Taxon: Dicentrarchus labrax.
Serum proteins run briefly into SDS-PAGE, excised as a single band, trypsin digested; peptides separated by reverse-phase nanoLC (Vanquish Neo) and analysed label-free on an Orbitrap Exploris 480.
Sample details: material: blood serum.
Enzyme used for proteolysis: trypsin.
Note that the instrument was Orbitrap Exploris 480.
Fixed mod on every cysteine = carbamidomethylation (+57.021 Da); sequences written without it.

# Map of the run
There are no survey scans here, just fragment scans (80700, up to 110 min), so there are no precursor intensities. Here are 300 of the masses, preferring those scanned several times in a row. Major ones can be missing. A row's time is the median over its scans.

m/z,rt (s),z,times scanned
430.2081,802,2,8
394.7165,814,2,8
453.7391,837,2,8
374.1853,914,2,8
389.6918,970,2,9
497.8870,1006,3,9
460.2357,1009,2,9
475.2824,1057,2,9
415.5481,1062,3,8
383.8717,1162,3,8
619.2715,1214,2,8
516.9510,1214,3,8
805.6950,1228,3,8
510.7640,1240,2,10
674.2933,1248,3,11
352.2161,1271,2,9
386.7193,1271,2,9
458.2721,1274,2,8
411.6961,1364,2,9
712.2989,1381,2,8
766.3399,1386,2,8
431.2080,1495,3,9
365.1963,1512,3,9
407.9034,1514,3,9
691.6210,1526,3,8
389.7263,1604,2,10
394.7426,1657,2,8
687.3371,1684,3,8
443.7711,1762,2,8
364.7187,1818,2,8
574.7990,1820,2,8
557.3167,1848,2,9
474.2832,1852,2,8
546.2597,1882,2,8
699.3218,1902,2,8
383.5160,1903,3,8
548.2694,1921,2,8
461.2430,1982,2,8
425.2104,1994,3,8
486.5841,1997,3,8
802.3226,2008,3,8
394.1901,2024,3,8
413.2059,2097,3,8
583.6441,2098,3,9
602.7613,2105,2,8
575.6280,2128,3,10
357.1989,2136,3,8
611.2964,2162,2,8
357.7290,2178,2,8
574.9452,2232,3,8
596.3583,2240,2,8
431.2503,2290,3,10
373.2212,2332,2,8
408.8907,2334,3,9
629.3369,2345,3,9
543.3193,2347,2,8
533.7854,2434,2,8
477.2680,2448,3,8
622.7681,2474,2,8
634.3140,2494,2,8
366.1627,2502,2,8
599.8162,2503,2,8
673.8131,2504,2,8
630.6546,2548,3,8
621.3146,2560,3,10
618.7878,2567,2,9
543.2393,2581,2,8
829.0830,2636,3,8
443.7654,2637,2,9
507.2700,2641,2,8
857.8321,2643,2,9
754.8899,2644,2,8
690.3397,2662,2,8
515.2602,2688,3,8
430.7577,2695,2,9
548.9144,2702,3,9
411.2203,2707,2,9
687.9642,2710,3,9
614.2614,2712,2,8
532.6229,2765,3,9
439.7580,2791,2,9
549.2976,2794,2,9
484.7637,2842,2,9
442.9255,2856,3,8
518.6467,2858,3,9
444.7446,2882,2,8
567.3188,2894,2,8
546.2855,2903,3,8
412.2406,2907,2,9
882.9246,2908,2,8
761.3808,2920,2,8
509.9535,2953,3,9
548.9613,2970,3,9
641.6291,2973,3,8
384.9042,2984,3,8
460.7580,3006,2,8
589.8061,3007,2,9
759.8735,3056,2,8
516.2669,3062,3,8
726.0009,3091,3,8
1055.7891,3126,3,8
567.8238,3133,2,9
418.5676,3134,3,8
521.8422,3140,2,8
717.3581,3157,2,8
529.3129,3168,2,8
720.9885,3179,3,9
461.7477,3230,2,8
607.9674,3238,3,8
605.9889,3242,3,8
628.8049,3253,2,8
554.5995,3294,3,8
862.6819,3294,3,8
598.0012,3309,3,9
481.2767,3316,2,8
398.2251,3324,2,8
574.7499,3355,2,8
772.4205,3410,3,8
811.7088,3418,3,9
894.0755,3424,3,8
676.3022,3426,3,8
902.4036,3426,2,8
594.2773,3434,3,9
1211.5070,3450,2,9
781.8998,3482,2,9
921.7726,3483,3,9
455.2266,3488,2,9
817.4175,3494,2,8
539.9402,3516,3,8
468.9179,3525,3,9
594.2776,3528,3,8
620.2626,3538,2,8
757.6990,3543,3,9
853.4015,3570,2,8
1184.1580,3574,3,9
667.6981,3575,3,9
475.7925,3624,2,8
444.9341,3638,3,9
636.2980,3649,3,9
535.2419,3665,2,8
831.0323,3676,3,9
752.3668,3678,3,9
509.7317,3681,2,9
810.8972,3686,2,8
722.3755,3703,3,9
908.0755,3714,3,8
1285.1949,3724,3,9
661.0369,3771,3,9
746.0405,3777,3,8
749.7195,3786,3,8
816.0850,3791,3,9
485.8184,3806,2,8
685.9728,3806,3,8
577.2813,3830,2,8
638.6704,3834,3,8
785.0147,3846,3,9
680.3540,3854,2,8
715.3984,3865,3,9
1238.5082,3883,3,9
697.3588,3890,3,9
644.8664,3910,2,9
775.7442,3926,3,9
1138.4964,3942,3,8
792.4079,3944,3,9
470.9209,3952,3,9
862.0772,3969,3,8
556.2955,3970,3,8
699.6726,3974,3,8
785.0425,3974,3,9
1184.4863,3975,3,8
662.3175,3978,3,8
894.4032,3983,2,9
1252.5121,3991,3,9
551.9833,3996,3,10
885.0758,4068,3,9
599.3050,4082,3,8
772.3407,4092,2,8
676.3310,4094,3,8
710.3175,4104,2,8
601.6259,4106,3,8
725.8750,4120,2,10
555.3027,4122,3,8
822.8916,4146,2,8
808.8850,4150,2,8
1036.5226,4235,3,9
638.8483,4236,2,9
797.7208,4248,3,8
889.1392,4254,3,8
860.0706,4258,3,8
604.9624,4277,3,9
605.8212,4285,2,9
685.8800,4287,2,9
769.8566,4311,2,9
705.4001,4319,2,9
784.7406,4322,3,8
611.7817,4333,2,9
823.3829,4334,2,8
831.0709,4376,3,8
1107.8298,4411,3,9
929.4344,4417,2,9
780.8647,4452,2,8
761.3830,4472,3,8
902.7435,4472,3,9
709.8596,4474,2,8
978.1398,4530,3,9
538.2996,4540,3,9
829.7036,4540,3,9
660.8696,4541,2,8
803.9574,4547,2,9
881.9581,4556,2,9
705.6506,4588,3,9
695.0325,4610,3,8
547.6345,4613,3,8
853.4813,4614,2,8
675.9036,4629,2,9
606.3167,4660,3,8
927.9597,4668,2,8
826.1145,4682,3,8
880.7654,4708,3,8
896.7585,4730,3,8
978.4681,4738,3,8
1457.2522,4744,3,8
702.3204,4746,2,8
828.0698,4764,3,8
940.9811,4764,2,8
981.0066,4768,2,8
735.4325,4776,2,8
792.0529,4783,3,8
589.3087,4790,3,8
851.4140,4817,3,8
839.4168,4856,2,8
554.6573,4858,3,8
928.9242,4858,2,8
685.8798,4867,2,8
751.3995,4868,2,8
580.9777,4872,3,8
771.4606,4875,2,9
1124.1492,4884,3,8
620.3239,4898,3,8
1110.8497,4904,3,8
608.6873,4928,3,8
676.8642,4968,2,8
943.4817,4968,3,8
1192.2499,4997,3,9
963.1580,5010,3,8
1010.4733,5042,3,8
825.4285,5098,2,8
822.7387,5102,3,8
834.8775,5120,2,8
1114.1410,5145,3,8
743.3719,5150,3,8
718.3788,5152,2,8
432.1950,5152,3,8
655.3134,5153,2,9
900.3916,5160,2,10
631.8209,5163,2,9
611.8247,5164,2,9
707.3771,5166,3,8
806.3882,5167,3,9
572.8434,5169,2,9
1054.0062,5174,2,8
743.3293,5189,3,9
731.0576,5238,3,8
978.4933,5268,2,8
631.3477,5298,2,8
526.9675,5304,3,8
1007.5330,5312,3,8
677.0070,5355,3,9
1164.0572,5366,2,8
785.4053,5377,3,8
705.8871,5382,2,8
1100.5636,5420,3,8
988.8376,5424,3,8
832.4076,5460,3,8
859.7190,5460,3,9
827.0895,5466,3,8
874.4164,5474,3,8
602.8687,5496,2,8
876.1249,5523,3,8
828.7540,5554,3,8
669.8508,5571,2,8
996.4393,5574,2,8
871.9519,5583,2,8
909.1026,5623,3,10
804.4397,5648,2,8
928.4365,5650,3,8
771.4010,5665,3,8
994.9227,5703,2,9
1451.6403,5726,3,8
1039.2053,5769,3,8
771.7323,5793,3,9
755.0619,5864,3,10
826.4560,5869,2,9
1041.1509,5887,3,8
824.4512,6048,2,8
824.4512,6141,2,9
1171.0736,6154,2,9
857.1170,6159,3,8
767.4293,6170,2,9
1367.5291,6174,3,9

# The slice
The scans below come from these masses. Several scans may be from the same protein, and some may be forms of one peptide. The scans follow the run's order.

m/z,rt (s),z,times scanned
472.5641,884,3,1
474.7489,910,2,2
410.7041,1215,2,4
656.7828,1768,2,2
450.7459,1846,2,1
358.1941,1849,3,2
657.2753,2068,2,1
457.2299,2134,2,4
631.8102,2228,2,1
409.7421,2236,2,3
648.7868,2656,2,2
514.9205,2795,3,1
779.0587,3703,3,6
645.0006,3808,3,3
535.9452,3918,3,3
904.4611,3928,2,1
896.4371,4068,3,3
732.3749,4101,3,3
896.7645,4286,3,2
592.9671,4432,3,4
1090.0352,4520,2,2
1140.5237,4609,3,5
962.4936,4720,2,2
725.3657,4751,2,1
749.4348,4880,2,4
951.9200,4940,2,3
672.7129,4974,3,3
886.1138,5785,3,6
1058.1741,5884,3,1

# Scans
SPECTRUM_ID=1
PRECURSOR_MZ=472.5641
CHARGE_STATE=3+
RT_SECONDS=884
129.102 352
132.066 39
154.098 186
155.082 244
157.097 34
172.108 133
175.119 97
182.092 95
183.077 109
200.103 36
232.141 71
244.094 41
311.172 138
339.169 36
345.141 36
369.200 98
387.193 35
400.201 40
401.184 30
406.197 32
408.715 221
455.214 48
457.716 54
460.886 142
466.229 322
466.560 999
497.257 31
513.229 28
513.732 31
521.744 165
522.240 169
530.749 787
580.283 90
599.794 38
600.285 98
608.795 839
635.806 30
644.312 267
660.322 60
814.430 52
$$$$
Peaks accounted for: int GV-CO 129.102, int GV 157.097, a2 172.108, y1 175.119, b2-H2O 182.092, b2-NH3 183.077, b2 200.103, y2 232.141, b4-NH3 339.169, y3 369.200, y9³⁺ 387.193, y6-NH3²⁺ 400.201, y10³⁺ 406.197, y6²⁺ 408.715, y7-NH3²⁺ 457.716, y7²⁺ 466.229, precursor-H2O³⁺ 466.560, y4 497.257, y8-H2O²⁺ 521.744, y8-NH3²⁺ 522.240, y8²⁺ 530.749, y9²⁺ 580.283, y10-H2O²⁺ 599.794, y10-NH3²⁺ 600.285, y10²⁺ 608.795, y11-NH3²⁺ 635.806, y11²⁺ 644.312, y5 660.322
Top hit: QAGVEDRYQHGR
Chance of being right: 99%

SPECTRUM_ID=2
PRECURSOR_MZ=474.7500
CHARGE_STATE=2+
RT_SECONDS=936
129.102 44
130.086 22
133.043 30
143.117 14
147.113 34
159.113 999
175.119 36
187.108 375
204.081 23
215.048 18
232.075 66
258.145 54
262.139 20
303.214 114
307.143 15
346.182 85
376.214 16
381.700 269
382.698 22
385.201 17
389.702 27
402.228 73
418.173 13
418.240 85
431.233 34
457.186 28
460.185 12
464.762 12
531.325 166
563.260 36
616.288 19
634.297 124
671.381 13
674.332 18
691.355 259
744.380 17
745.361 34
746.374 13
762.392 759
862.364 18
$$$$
Peaks accounted for: y1-H2O 129.102, y1-NH3 130.086, immonium C(cam) 133.043, y1 147.113, a2 159.113, b2 187.108, int AC-CO 204.081, int AC 232.075, b3 258.145, y2 303.214, y5²⁺ 346.182, y6²⁺ 381.700, b4 418.173, y3 418.240, y7²⁺ 431.233, int ACID 460.185, y4 531.325, y5-NH3 674.332, y5 691.355, y6-H2O 744.380, y6-NH3 745.361, y6 762.392
Top hit: SVACIDRK
Chance of being right: 99%

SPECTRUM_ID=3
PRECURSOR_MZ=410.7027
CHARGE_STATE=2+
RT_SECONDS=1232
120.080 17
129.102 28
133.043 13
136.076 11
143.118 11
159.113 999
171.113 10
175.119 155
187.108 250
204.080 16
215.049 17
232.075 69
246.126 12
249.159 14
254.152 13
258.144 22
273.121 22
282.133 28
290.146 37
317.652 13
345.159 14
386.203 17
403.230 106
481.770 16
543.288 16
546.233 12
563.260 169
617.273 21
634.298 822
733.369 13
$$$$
Compared with scan 2, this peptide measures about 128.09 Da lighter. The peaks in common include scan 2's b2 and b3. Shifted by that mass, divided by the ion's charge: that scan's y2 to 175.119 (y1 here), y3 to 290.146 (y2 here), y4 to 403.230 (y3 here), y5 to 563.260 (y4 here), y5²⁺ to 282.133 (y4²⁺ here).
Peaks accounted for: immonium C(cam) 133.043, int VA-CO 143.118, a2 159.113, int VA 171.113, y1 175.119, b2 187.108, int AC-CO 204.080, int AC 232.075, b3 258.144, y2-NH3 273.121, y4²⁺ 282.133, y2 290.146, y5²⁺ 317.652, int ACI 345.159, y3-NH3 386.203, y3 403.230, y4-NH3 546.233, y4 563.260, y5-NH3 617.273, y5 634.298, y6 733.369
Top hit: SVACIDR
Chance of being right: 99%

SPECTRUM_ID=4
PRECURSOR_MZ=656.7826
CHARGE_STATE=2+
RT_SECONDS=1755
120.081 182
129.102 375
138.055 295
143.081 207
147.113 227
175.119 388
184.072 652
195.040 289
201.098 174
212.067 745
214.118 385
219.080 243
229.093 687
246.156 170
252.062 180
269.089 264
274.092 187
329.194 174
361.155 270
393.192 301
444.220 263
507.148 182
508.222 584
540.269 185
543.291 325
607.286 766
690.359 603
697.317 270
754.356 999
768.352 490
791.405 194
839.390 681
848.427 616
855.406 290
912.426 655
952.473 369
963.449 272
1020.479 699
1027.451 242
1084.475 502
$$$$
Peaks accounted for: immonium F 120.081, y1 175.119, a2 201.098, b2-NH3 212.067, int M[+15.9949]A 219.080, b2 229.093, y2 246.156, b3-NH3 269.089, y3-CH4SO 329.194, y3 393.192, y4-CH4SO 444.220, y4 508.222, y5-CH4SO 543.291, y5 607.286, y6-CH4SO 690.359, y6 754.356, y7-CH4SO 791.405, y8-CH4SO 848.427, y7 855.406, y8 912.426, y9-CH4SO 963.449, y10-CH4SO 1020.479, y9 1027.451, y10 1084.475
Top hit: NNGDGTFVDM[+15.9949]AR
Chance of being right: 99%
Likely co-fragmented peptide: AAAM[+15.9949]LAASYDNAK, charge 2, m/z 656.81; its peaks: b2 143.081, y1 147.113, b3 214.118, b4 361.155, y6 697.317, y7 768.352, y8 839.390, y9 952.473

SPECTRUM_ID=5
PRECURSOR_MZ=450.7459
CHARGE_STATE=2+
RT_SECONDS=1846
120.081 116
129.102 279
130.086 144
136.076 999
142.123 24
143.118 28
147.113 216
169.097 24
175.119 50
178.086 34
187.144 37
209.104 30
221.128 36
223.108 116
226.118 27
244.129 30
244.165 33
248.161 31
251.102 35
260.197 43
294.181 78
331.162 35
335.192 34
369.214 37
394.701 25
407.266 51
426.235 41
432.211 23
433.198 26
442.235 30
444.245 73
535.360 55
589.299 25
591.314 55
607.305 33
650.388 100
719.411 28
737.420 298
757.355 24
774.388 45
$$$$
Peaks accounted for: immonium F 120.081, y1-H2O 129.102, y1-NH3 130.086, immonium Y 136.076, y1 147.113, a2 223.108, int DK 244.129, b2 251.102, y2 294.181, int SDK 331.162, y6²⁺ 369.214, y3 407.266, precursor-NH3²⁺ 442.235, int SDKL 444.245, y4 535.360, b5-H2O 589.299, b5 607.305, y5 650.388, y6-H2O 719.411, y6 737.420
Top hit: YSDKLFK
Chance of being right: 99%

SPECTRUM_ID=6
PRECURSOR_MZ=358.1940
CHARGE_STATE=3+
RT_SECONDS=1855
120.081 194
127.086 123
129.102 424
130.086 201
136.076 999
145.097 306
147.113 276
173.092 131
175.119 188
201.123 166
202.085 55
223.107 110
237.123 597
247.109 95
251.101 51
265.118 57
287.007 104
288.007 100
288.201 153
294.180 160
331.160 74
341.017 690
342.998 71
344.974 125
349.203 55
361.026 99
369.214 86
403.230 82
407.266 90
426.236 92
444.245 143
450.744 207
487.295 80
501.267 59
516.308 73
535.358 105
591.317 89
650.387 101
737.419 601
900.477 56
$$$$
Relative to scan 5, the neutral mass is about 172.08 Da heavier. The peaks in common include scan 5's y1, y2, y3, y4, y5, y6 and y6²⁺.
Peaks accounted for: immonium F 120.081, y1-H2O 129.102, y1-NH3 130.086, immonium Y 136.076, a2 145.097, y1 147.113, b2 173.092, int YS-CO 223.107, int TY-CO 237.123, int TY-H2O 247.109, int YS 251.101, int TY 265.118, y2 294.180, int SDK 331.160, y6²⁺ 369.214, y3 407.266, int SDKL 444.245, y7²⁺ 450.744, y8²⁺ 501.267, y4 535.358, y5 650.387, y6 737.419, y7 900.477
Top hit: ATYSDKLFK
Chance of being right: 99%

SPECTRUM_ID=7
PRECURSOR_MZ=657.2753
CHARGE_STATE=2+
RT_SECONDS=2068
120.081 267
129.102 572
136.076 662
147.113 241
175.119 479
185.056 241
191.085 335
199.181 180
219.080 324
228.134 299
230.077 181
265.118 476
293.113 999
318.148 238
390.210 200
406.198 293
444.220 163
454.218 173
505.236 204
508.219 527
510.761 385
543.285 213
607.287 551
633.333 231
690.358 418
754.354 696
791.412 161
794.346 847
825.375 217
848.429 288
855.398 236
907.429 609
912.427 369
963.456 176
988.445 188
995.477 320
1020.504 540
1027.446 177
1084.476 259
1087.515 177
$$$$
Relative to scan 4, this peptide measures about 0.99 Da heavier. Shared peaks include that scan's y1, y4, y5, y6, y7, y8, y9 and y10. Moved by the same mass: that scan's b2 to 230.077.
Peaks accounted for: immonium F 120.081, y1 175.119, b2 230.077, y4-CH4SO 444.220, y4 508.219, y5-CH4SO 543.285, y5 607.287, y6-CH4SO 690.358, y6 754.354, y8-CH4SO 848.429, y7 855.398, y8 912.427, y9-CH4SO 963.456, y9 1027.446, y10 1084.476
Top hit: NN[+0.9840]GDGTFVDM[+15.9949]AR
Chance of being right: 85%
Next best: N[+0.9840]NGDGTFVDM[+15.9949]AR (10%)
The site of the modification is ambiguous.

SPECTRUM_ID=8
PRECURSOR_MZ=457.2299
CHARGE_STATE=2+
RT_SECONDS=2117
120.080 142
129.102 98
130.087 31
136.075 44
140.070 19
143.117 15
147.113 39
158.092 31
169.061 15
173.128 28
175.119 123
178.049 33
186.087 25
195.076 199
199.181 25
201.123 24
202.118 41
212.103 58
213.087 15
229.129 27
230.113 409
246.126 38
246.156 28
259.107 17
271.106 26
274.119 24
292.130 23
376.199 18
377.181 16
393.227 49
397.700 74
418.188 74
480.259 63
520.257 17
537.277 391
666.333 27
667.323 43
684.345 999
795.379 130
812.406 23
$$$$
Peaks accounted for: immonium F 120.080, y1-NH3 158.092, y1 175.119, a2 202.118, b2-H2O 212.103, b2-NH3 213.087, y2-NH3 229.129, b2 230.113, y2 246.156, int FGS-H2O 274.119, int FGS 292.130, y3-NH3 376.199, b3 377.181, y3 393.227, y7-H2O²⁺ 397.700, y4 480.259, y5 537.277, y6-H2O 666.333, y6-NH3 667.323, y6 684.345, y7-NH3 795.379, y7 812.406
Top hit: TQFGSFAR
Chance of being right: 99%

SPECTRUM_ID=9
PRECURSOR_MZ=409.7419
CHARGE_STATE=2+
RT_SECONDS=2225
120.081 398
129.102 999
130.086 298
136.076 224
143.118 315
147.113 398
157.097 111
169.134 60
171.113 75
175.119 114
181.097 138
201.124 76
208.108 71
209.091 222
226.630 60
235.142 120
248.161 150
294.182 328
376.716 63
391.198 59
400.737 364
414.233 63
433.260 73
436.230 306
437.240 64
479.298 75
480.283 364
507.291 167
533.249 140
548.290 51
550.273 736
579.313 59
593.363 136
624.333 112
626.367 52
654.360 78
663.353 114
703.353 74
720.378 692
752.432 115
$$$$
Peaks accounted for: immonium F 120.081, y1-H2O 129.102, y1-NH3 130.086, y1 147.113, b2-H2O 208.108, b2-NH3 209.091, y2 294.182, precursor-H2O²⁺ 400.737, y4 480.283, b5-H2O 507.291, y5 593.363, b6-H2O 654.360
Top hit: QPISVFK
Chance of being right: 95%
Likely co-fragmented peptide: VGINGFGR, charge 2, m/z 410.23; its peaks: b2 157.097, y1 175.119, y4 436.230, y5 550.273, y6 663.353, y7 720.378

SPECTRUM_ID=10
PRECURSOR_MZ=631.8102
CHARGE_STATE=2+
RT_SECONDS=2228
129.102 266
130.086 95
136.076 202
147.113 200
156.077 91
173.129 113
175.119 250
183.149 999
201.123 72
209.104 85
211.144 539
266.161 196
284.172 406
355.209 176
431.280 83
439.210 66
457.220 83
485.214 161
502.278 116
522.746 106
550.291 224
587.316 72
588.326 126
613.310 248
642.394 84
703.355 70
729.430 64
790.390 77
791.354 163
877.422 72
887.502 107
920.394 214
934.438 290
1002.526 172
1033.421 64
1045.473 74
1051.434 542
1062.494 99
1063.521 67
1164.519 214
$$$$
Peaks accounted for: a2 173.129, y1 175.119, b2 201.123, y7²⁺ 439.210, y9-H2O²⁺ 522.746, y4 588.326, y5 703.355, y6 790.390, y7 877.422, y8 934.438, y9-NH3 1045.473, y9 1062.494
Top hit: VTQGSSN[+0.9840]NWLR
Chance of being right: 98%

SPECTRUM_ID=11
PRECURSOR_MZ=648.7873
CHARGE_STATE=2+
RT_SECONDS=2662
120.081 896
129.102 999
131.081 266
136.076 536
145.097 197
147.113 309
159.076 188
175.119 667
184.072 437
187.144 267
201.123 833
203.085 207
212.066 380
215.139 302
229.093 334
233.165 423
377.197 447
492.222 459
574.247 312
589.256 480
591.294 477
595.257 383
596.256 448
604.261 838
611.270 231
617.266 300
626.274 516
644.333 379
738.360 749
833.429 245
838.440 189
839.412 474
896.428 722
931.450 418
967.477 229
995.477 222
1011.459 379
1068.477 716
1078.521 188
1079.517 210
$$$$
Against scan 4, the neutral mass is about 15.99 Da lighter. Shared peaks include scan 4's b2 and y1. Shifted by that mass: scan 4's y3 to 377.197, y4 to 492.222, y5 to 591.294, y6 to 738.360, y7 to 839.412.
Peaks accounted for: immonium F 120.081, y1 175.119, b2-NH3 212.066, b2 229.093, y3 377.197, y4 492.222, y5 591.294, y6 738.360, y7 839.412, y8 896.428, y9 1011.459, y10 1068.477
Top hit: NNGDGTFVDMAR
Chance of being right: 99%

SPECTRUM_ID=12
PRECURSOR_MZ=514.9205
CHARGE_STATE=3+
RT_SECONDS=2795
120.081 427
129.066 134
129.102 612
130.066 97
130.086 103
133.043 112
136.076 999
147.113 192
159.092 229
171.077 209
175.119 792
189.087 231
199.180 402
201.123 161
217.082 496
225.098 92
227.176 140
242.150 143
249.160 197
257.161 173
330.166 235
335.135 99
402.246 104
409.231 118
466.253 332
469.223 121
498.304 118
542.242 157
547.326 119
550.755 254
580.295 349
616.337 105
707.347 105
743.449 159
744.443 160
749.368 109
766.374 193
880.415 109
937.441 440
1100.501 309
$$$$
Peaks accounted for: immonium Y 136.076, immonium W 159.092, y1 175.119, a2 189.087, int II-CO 199.180, b2 217.082, int II 227.176, b3 330.166, int YGN 335.135, y3 409.231, y4 466.253, y8²⁺ 469.223, y9-NH3²⁺ 542.242, y9²⁺ 550.755, y5 580.295, y6 766.374, y7 880.415, y8 937.441, y9 1100.501
Top hit: TDIIYGNWNGPHR
Chance of being right: 99%

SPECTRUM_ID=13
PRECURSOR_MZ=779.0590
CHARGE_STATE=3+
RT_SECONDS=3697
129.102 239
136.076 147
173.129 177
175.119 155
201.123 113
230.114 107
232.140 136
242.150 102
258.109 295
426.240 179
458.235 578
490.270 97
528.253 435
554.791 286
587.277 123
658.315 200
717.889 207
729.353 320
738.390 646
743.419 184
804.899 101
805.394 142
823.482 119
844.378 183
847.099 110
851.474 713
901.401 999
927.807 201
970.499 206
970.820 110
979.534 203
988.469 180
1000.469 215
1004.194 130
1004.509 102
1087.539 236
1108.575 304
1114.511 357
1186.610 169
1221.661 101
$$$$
Peaks accounted for: y1 175.119, int QE-CO 230.114, y2 232.140, int IQ 242.150, int QE 258.109, b8²⁺ 426.240, y4 458.235, b9²⁺ 490.270, b5 528.253, b10²⁺ 554.791, y5 587.277, y6 658.315, b13²⁺ 717.889, y7 729.353, b7 738.390, a8 823.482, y8 844.378, b8 851.474, y9 901.401, b9 979.534, y10 1000.469, b10 1108.575, y11 1114.511, b11 1221.661
Top hit: RANADPLIQELNVGDAAEPEGR
Chance of being right: 99%

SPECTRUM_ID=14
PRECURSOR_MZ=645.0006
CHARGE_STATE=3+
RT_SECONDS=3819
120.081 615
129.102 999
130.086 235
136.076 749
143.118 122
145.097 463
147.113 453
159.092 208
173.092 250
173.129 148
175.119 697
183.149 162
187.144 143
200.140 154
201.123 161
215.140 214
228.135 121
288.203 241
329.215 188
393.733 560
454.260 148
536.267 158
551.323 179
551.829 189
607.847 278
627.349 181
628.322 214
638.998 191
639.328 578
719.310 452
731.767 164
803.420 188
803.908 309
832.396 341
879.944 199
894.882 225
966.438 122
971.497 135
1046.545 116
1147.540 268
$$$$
Peaks accounted for: immonium F 120.081, int LS-CO 173.129, y1 175.119, int LN-CO 200.140, int LS 201.123, int LN 228.135, y5²⁺ 329.215, y6²⁺ 393.733, y10²⁺ 607.847, precursor-H2O³⁺ 638.998, precursor-NH3³⁺ 639.328, b6 719.310, y13²⁺ 803.420, b7 832.396, b15²⁺ 879.944, y8-NH3 971.497, b10 1147.540
Top hit: NGRFEDLLSDELNVRR
Chance of being right: 90%

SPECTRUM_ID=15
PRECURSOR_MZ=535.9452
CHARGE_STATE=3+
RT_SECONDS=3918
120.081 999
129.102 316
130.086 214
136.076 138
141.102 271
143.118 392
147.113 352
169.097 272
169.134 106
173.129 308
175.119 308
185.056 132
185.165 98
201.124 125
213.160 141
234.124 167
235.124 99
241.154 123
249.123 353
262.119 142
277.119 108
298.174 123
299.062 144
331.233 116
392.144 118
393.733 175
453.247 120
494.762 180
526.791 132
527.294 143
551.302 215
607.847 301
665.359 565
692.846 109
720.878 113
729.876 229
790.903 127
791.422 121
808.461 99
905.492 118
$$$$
Against scan 14, this peptide measures about 327.17 Da lighter. Recurring here: that scan's y1, y6²⁺ and y10²⁺. Moved by the same mass: scan 14's b6 to 392.144 (b3 here).
Peaks accounted for: immonium F 120.081, int LS-CO 173.129, y1 175.119, int LS 201.124, a2 249.123, b2 277.119, b3 392.144, y6²⁺ 393.733, y8²⁺ 494.762, y9²⁺ 551.302, y10²⁺ 607.847, y11²⁺ 665.359, y12-H2O²⁺ 720.878, y12²⁺ 729.876
Top hit: FEDLLSDELNVRR
Chance of being right: 99%

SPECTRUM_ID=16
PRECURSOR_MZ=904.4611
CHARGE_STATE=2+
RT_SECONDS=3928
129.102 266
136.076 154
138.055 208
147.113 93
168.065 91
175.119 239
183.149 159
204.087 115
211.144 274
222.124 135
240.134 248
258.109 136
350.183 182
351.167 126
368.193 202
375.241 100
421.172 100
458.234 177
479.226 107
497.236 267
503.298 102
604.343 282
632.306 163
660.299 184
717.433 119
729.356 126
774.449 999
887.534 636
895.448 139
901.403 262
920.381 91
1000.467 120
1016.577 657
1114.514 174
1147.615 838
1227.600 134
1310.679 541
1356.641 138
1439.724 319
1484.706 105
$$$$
Compared with scan 13, the neutral mass is about 527.25 Da lighter. Recurring here: scan 13's y1, y4, y7, y9, y10 and y11. Moved by the same mass: that scan's b7 to 211.144 (b2 here).
Peaks accounted for: y1 175.119, a2 183.149, b2 211.144, int DAA 258.109, y4 458.234, y7 729.356, y9 901.403, y10 1000.467, y11 1114.514, y12 1227.600, y13 1356.641, y14 1484.706
Top hit: PLIQELNVGDAAEPEGR
Chance of being right: 99%

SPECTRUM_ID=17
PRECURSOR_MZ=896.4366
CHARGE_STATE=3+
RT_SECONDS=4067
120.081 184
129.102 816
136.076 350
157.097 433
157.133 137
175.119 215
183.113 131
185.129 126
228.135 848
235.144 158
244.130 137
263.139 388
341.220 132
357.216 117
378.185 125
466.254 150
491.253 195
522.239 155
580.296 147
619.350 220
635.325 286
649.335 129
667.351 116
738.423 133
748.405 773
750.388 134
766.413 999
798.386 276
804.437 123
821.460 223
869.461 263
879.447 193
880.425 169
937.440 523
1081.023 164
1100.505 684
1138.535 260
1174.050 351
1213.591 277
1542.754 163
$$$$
Compared with scan 12, this peptide measures about 1144.55 Da heavier. Recurring here: that scan's y1, y4, y5, y7, y8 and y9.
Peaks accounted for: immonium F 120.081, a2 129.102, immonium Y 136.076, b2 157.097, int AL-CO 157.133, y1 175.119, int AL 185.129, b3 228.135, b4 341.220, y4 466.254, y5 580.296, y7 880.425, y8 937.440, y19²⁺ 1081.023, y9 1100.505, y20²⁺ 1138.535, y21²⁺ 1174.050, y10 1213.591, y13 1542.754
Top hit: GVALADFNGDGKTDIIYGNWNGPHR
Chance of being right: 99%

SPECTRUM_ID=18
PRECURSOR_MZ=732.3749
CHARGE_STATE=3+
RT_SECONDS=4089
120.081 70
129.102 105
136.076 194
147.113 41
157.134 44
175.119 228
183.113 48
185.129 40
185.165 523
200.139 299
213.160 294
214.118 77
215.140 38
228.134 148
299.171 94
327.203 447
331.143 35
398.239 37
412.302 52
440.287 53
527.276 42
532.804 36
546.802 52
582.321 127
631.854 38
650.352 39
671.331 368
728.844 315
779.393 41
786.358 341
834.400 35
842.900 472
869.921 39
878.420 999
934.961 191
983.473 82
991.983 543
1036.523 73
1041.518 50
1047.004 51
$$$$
Peaks accounted for: immonium Y 136.076, int IA-CO 157.134, y1 175.119, int IA 185.129, a2 185.165, int NI-CO 200.139, b2 213.160, int VN 214.118, int NI 228.134, int NIA 299.171, b3 327.203, int VNIA 398.239, b4 440.287, y8²⁺ 527.276, y11²⁺ 671.331, y12²⁺ 728.844, y13²⁺ 786.358, y14²⁺ 842.900, y15²⁺ 878.420, y16²⁺ 934.961, y17-NH3²⁺ 983.473, y17²⁺ 991.983, y8-NH3 1036.523, y18²⁺ 1041.518
Top hit: LVNIAIDDSNSPYYALRDR
Chance of being right: 99%

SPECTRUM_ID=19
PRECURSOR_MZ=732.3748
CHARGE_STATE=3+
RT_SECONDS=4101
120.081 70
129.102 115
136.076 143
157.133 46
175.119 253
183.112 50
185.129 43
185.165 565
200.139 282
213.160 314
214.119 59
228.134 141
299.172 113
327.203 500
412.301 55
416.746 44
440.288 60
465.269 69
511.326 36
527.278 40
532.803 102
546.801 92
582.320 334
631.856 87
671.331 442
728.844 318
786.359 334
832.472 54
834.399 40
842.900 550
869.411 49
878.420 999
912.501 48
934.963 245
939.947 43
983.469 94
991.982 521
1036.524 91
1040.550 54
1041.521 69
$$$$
Same precursor as scan 18 and at about the same time. Shared peaks include scan 18's y11²⁺, y12²⁺, y13²⁺, y14²⁺, y15²⁺, y16²⁺, y17²⁺ and y18²⁺.
Peaks accounted for: immonium Y 136.076, int IA-CO 157.133, y1 175.119, int IA 185.129, a2 185.165, int NI-CO 200.139, b2 213.160, int VN 214.119, int NI 228.134, int NIA 299.172, b3 327.203, b4 440.288, b5 511.326, y8²⁺ 527.278, y11²⁺ 671.331, y12²⁺ 728.844, y13²⁺ 786.359, y14²⁺ 842.900, y15-H2O²⁺ 869.411, y15²⁺ 878.420, y16²⁺ 934.963, y17-NH3²⁺ 983.469, y17²⁺ 991.982, y8-NH3 1036.524, y18²⁺ 1041.521
Top hit: LVNIAIDDSNSPYYALRDR
Chance of being right: 99%

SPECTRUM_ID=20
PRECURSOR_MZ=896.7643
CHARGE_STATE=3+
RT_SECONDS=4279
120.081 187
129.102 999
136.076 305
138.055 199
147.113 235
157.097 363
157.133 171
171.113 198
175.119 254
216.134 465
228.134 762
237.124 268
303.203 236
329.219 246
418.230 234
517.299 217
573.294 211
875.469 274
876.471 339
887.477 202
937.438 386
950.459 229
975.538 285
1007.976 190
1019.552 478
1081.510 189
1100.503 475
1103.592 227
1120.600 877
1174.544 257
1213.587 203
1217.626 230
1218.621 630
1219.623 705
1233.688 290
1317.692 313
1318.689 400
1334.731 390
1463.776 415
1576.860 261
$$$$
Relative to scan 17, this peptide measures about 0.98 Da heavier. The peaks in common include scan 17's b2, b3, y1, y8, y9 and y10. Moved by the same mass, divided by the ion's charge: that scan's y19²⁺ to 1081.510, y21²⁺ to 1174.544.
Peaks accounted for: immonium F 120.081, a2 129.102, immonium Y 136.076, b2 157.097, y1 175.119, b3 228.134, y8 937.438, y17²⁺ 950.459, y18²⁺ 1007.976, y19²⁺ 1081.510, y9 1100.503, y21²⁺ 1174.544, y10 1213.587
Top hit: GVALADFN[+0.9840]GDGKTDIIYGNWNGPHR
Chance of being right: 90%

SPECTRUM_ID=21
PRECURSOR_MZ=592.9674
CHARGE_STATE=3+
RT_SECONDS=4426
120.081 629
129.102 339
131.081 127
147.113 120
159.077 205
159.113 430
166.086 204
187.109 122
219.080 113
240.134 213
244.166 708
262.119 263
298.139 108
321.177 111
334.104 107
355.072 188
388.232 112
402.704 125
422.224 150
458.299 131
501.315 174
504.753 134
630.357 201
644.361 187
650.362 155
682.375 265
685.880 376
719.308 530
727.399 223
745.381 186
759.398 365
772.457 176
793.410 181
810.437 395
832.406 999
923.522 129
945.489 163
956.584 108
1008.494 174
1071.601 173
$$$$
Peaks accounted for: immonium F 120.081, y3 388.232, y4 501.315, y5 630.357, b6 719.308, y6 745.381, b7 832.406, b8 945.489
Top hit: NGRFEDLLSDELNVR
Chance of being right: 99%
Likely co-fragmented peptide: ASVM[+15.9949]ADIDALKADITPK, charge 3, m/z 592.31; its peaks: y1 147.113, b2 159.077, y2 244.166, y4 458.299, y6 644.361, y7 772.457, y9 956.584, y10 1071.601

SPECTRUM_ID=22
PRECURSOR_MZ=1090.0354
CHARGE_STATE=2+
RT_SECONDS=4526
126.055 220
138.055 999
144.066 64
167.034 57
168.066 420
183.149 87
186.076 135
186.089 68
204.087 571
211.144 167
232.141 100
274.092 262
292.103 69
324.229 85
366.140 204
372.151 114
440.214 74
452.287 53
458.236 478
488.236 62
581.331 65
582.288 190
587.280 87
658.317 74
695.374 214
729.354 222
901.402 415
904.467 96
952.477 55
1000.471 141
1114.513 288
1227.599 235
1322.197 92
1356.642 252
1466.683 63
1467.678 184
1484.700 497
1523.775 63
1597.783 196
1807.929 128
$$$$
Relative to scan 13, the neutral mass is about 156.10 Da lighter. Shared peaks include scan 13's y2, y4, y5, y6, y7, y9, y10 and y11. Moved by the same mass: that scan's b5 to 372.151 (b4 here), b7 to 582.288 (b6 here), b8 to 695.374 (b7 here), b10 to 952.477 (b9 here).
Peaks accounted for: int PL-CO 183.149, b2 186.089, int PL 211.144, y2 232.141, int PLI 324.229, b4 372.151, int PLIQ 452.287, y4 458.236, int PLIQE 581.331, b6 582.288, y5 587.280, y6 658.317, b7 695.374, y7 729.354, y9 901.402, y17²⁺ 904.467, b9 952.477, y10 1000.471, y11 1114.513, y12 1227.599, y13 1356.642, y14-H2O 1466.683, y14-NH3 1467.678, y14 1484.700, y15 1597.783, y17 1807.929
Top hit: ANADPLIQELNVGDAAEPEGR
Chance of being right: 99%

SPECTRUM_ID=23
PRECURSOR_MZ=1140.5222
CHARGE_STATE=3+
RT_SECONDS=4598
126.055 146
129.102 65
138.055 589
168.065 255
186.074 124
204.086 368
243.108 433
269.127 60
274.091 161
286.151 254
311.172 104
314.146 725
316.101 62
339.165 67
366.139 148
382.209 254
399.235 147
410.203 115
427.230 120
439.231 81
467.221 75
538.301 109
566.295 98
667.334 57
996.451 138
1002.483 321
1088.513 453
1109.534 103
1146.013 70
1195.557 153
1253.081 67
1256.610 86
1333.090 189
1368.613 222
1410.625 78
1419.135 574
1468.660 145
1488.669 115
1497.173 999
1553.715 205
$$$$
Peaks accounted for: b3 243.108, a4 286.151, b4 314.146, a5 399.235, b5-NH3 410.203, b5 427.230, b6-NH3 467.221, b7-NH3 566.295, b8-NH3 667.334, y9 996.451, y17²⁺ 1002.483, y19²⁺ 1088.513, y10 1109.534, y20²⁺ 1146.013, y21²⁺ 1195.557, y22²⁺ 1253.081, y11 1256.610, y23²⁺ 1333.090, y24²⁺ 1368.613, y25-NH3²⁺ 1410.625, y25²⁺ 1419.135, y26²⁺ 1468.660, y27-NH3²⁺ 1488.669, y27²⁺ 1497.173, y28²⁺ 1553.715
Top hit: AGNAIGVTACDVDGDGREEIYFLNTNNAYSGR
Chance of being right: 90%

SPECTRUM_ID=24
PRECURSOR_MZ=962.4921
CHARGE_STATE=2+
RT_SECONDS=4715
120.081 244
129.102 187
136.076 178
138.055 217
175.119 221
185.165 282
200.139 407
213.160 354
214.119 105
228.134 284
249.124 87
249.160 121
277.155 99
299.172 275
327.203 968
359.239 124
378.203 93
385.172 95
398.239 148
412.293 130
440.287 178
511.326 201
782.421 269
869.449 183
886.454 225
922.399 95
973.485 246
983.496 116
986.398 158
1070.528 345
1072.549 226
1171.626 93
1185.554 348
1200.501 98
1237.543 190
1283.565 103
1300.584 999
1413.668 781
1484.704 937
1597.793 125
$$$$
Relative to scan 19, this peptide measures about 271.13 Da lighter. The peaks in common include scan 19's b2, b3, b4, b5 and y1.
Peaks accounted for: immonium Y 136.076, y1 175.119, a2 185.165, int NI-CO 200.139, b2 213.160, int VN 214.119, int NI 228.134, int NIA 299.172, b3 327.203, y3 359.239, int VNIA 398.239, a4 412.293, b4 440.287, b5 511.326, y6 782.421, y7 869.449, y8 983.496, y9 1070.528, y10 1185.554, y11-NH3 1283.565, y11 1300.584, y12 1413.668, y13 1484.704, y14 1597.793
Top hit: LVNIAIDDSNSPYYALR
Chance of being right: 99%

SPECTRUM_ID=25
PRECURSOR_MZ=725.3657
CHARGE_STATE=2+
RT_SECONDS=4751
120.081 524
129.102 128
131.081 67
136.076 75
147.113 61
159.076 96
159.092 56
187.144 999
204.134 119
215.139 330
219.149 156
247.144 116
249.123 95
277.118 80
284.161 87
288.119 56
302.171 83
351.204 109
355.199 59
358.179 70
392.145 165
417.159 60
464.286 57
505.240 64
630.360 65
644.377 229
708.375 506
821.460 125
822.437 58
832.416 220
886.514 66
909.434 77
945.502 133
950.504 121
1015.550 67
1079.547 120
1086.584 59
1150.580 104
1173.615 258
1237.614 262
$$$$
Peaks accounted for: immonium F 120.081, a2 249.123, b2 277.118, b3 392.145, y5 630.360, y7 832.416, y8 945.502, y10 1173.615
Top hit: FEDLLSDELNVR
Chance of being right: 90%

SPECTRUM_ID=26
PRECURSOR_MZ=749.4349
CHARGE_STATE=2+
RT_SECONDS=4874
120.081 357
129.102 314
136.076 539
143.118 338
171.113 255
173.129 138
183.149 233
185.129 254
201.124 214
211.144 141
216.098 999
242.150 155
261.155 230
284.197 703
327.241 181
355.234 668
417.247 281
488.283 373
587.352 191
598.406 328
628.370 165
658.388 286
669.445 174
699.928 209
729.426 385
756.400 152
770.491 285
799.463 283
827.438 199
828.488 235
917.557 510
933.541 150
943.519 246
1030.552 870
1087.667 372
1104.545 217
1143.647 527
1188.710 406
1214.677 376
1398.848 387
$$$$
Peaks accounted for: y1-H2O 129.102, a2 143.118, b2 171.113, int LS-CO 173.129, int IA 185.129, int LS 201.124, int VAA 242.150, y2 261.155, b3 284.197, a4 327.241, b4 355.234, y4 417.247, y5 488.283, y6 587.352, y7 658.388, y8 729.426, y9 828.488, y10 943.519, y11 1030.552, y12 1143.647, y13 1214.677
Top hit: GIIALSDVAAVAGVNK
Chance of being right: 99%

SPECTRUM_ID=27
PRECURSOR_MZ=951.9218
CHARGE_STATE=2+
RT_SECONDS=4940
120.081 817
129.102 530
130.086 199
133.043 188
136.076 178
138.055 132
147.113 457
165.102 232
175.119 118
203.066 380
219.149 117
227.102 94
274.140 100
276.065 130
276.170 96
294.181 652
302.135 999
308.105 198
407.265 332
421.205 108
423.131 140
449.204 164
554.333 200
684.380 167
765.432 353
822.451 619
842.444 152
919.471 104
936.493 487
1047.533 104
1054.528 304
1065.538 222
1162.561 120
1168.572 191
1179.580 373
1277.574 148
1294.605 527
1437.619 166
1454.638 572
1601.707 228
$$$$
Peaks accounted for: immonium F 120.081, y1-H2O 129.102, y1-NH3 130.086, immonium C(cam) 133.043, y1 147.113, b2 203.066, a3 274.140, int CD 276.065, y2-H2O 276.170, y2 294.181, b3 302.135, int FC 308.105, y3 407.265, a4 421.205, int FCD 423.131, b4 449.204, y4 554.333, y6 765.432, y7 822.451, y8-NH3 919.471, y8 936.493, y9-H2O 1047.533, y9 1065.538, y10-NH3 1162.561, y10 1179.580, y11-NH3 1277.574, y11 1294.605, y12-NH3 1437.619, y12 1454.638, y13 1601.707
Top hit: SDVFCDNENGPNFLFK
Chance of being right: 99%

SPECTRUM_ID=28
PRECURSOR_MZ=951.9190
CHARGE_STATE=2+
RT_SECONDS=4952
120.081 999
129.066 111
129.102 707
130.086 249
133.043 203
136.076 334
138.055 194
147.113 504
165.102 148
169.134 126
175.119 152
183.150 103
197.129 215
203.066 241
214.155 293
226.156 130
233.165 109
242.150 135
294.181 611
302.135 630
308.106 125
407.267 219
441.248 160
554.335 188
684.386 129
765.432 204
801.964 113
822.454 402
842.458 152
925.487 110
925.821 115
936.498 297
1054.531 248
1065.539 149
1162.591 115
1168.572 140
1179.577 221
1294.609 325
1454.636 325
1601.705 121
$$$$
Same precursor as scan 27 and at about the same time. The peaks in common include that scan's y6, y7, y8, y9, y10, y11, y12 and y13.
Peaks accounted for: immonium F 120.081, y1-H2O 129.102, y1-NH3 130.086, immonium C(cam) 133.043, y1 147.113, b2 203.066, y2 294.181, b3 302.135, int FC 308.106, y3 407.267, y4 554.335, y6 765.432, y7 822.454, y8 936.498, y9 1065.539, y10 1179.577, y11 1294.609, y12 1454.636, y13 1601.705
Top hit: SDVFCDNENGPNFLFK
Chance of being right: 99%

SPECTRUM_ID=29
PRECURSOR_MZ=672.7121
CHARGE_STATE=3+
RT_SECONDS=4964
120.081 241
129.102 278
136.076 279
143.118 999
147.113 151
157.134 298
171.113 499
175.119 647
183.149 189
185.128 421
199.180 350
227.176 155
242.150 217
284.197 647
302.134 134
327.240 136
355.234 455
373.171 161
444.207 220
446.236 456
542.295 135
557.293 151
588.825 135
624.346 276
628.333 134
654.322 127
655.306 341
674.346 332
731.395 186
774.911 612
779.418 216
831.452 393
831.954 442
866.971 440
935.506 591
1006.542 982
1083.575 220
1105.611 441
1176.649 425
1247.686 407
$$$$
Relative to scan 26, the neutral mass is about 518.26 Da heavier. Shared peaks include that scan's b2, b3 and b4. Moved by the same mass: scan 26's y2 to 779.418 (y7 here), y4 to 935.506 (y9 here), y5 to 1006.542 (y10 here), y6 to 1105.611 (y11 here), y7 to 1176.649 (y12 here).
Peaks accounted for: immonium F 120.081, a2 143.118, int IA-CO 157.134, b2 171.113, y1 175.119, int IA 185.128, int II-CO 199.180, int II 227.176, int VAA 242.150, b3 284.197, int SDV 302.134, a4 327.240, b4 355.234, int SDVA 373.171, y12²⁺ 588.825, y13²⁺ 624.346, y15²⁺ 731.395, y16²⁺ 774.911, y7 779.418, y17²⁺ 831.452, y17²⁺ 13C 831.954, y18²⁺ 866.971, y9 935.506, y10 1006.542, y11 1105.611, y12 1176.649, y13 1247.686
Top hit: GIIALSDVAAVAGVNKFTGGR
Chance of being right: 99%

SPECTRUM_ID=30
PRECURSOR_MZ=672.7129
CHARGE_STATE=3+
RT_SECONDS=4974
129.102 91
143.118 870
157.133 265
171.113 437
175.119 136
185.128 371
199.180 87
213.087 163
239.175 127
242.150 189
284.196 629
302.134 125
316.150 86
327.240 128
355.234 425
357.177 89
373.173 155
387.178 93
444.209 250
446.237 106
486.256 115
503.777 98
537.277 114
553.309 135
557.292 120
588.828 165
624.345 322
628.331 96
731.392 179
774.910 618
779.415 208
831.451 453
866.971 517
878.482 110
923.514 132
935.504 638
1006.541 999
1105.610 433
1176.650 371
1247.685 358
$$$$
The same precursor as scan 29 and at about the same time. Recurring here: that scan's y12, y12²⁺, y13, y13²⁺, y15²⁺, y16²⁺, y17²⁺ and y18²⁺.
Peaks accounted for: a2 143.118, int IA-CO 157.133, b2 171.113, y1 175.119, int IA 185.128, int VAA 242.150, b3 284.196, int SDV 302.134, int LSD 316.150, a4 327.240, b4 355.234, int DVAA 357.177, int SDVA 373.173, y10²⁺ 503.777, y5 537.277, y11²⁺ 553.309, y12²⁺ 588.828, y13²⁺ 624.345, y15²⁺ 731.392, y16²⁺ 774.910, y7 779.415, y17²⁺ 831.451, y18²⁺ 866.971, y8 878.482, y19²⁺ 923.514, y9 935.504, y10 1006.541, y11 1105.610, y12 1176.650, y13 1247.685
Top hit: GIIALSDVAAVAGVNKFTGGR
Chance of being right: 99%

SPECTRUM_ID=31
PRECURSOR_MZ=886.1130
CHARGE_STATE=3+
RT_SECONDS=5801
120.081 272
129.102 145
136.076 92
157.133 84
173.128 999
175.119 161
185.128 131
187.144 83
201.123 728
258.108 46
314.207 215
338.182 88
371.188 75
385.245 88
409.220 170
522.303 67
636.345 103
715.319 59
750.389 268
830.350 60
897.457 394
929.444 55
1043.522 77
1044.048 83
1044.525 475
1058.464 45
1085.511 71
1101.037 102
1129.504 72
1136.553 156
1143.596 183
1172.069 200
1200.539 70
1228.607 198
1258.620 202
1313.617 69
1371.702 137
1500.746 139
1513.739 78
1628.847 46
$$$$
Peaks accounted for: immonium F 120.081, immonium Y 136.076, int IA-CO 157.133, a2 173.128, y1 175.119, int IA 185.128, b2 201.123, int AAD 258.108, b3 314.207, y2 338.182, b4 385.245, y3 409.220, y4 522.303, y5 636.345, y6 750.389, y7 897.457, y17²⁺ 1043.522, y8 1044.525, y18²⁺ 1101.037, y19²⁺ 1136.553, y9 1143.596, y20²⁺ 1172.069, y21²⁺ 1228.607, y10 1258.620, y11 1371.702, y12 1500.746, b14 1513.739, y13 1628.847
Top hit: TVIAADLDNDKELDVFFNNIAYR
Chance of being right: 99%

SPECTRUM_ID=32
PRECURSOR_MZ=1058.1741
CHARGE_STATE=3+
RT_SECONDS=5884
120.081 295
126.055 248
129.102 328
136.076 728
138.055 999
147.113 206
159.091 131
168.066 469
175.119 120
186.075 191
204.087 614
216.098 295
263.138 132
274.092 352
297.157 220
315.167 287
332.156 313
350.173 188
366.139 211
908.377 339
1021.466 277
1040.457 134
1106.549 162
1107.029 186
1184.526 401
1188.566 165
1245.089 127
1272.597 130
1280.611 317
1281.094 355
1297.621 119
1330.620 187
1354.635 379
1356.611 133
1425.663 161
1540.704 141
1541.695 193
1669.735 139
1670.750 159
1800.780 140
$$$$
Peaks accounted for: y1-H2O 129.102, immonium Y 136.076, y1 147.113, b3 350.173, y22²⁺ 1106.549, y24²⁺ 1245.089, y25²⁺ 1280.611
Top hit: YSVYVANYASGNVGPHALLEMDETASDVAK with an M+1 precursor
Chance of being right: 55%

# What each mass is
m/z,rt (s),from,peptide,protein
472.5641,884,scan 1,QAGVEDRYQHGR,crtac1b
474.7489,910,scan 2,SVACIDRK,crtac1b
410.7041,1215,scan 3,SVACIDR,crtac1b
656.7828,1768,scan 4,NNGDGTFVDM[+15.9949]AR,crtac1b
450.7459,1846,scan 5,YSDKLFK,crtac1b
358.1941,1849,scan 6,ATYSDKLFK,crtac1b
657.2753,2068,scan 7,NN[+0.9840]GDGTFVDM[+15.9949]AR (site uncertain),crtac1b
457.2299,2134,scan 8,TQFGSFAR,crtac1b
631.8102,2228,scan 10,VTQGSSN[+0.9840]NWLR,crtac1b
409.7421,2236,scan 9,QPISVFK,crtac1b
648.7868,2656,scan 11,NNGDGTFVDMAR,crtac1b
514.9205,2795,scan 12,TDIIYGNWNGPHR,crtac1b
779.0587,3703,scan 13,RANADPLIQELNVGDAAEPEGR,crtac1b
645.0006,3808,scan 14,NGRFEDLLSDELNVRR,crtac1b
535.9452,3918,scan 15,FEDLLSDELNVRR,crtac1b
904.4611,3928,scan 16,PLIQELNVGDAAEPEGR,crtac1b
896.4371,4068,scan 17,GVALADFNGDGKTDIIYGNWNGPHR,crtac1b
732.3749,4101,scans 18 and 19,LVNIAIDDSNSPYYALRDR,crtac1b
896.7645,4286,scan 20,GVALADFN[+0.9840]GDGKTDIIYGNWNGPHR,crtac1b
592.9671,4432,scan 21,NGRFEDLLSDELNVR,crtac1b
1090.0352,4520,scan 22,ANADPLIQELNVGDAAEPEGR,crtac1b
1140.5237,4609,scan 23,AGNAIGVTACDVDGDGREEIYFLNTNNAYSGR,crtac1b
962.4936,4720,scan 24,LVNIAIDDSNSPYYALR,crtac1b
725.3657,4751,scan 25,FEDLLSDELNVR,crtac1b
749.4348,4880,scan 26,GIIALSDVAAVAGVNK,crtac1b
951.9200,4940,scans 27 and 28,SDVFCDNENGPNFLFK,crtac1b
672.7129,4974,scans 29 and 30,GIIALSDVAAVAGVNKFTGGR,crtac1b
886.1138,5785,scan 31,TVIAADLDNDKELDVFFNNIAYR,crtac1b
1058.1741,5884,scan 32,YSVYVANYASGNVGPHALLEMDETASDVAK with an M+1 precursor (uncertain),"crtac1b, if the peptide is right"

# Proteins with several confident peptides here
- Scans 1, 2, 3, 4, 5, 6, 7, 8, 9, 10, 11, 12, 13, 14, 15, 16, 17, 18, 19, 20, 21, 22, 23, 24, 25, 26, 27, 28, 29, 30 and 31: 25 peptides of Cartilage acidic protein 1b (crtac1b, A0A1L2M119). These scans cover residues 83-142, 145-160, 170-177, 212-232, 245-309, 335-357, 370-391, 418-435 and 440-447 of its 547 residues. Scan 32 may belong here too.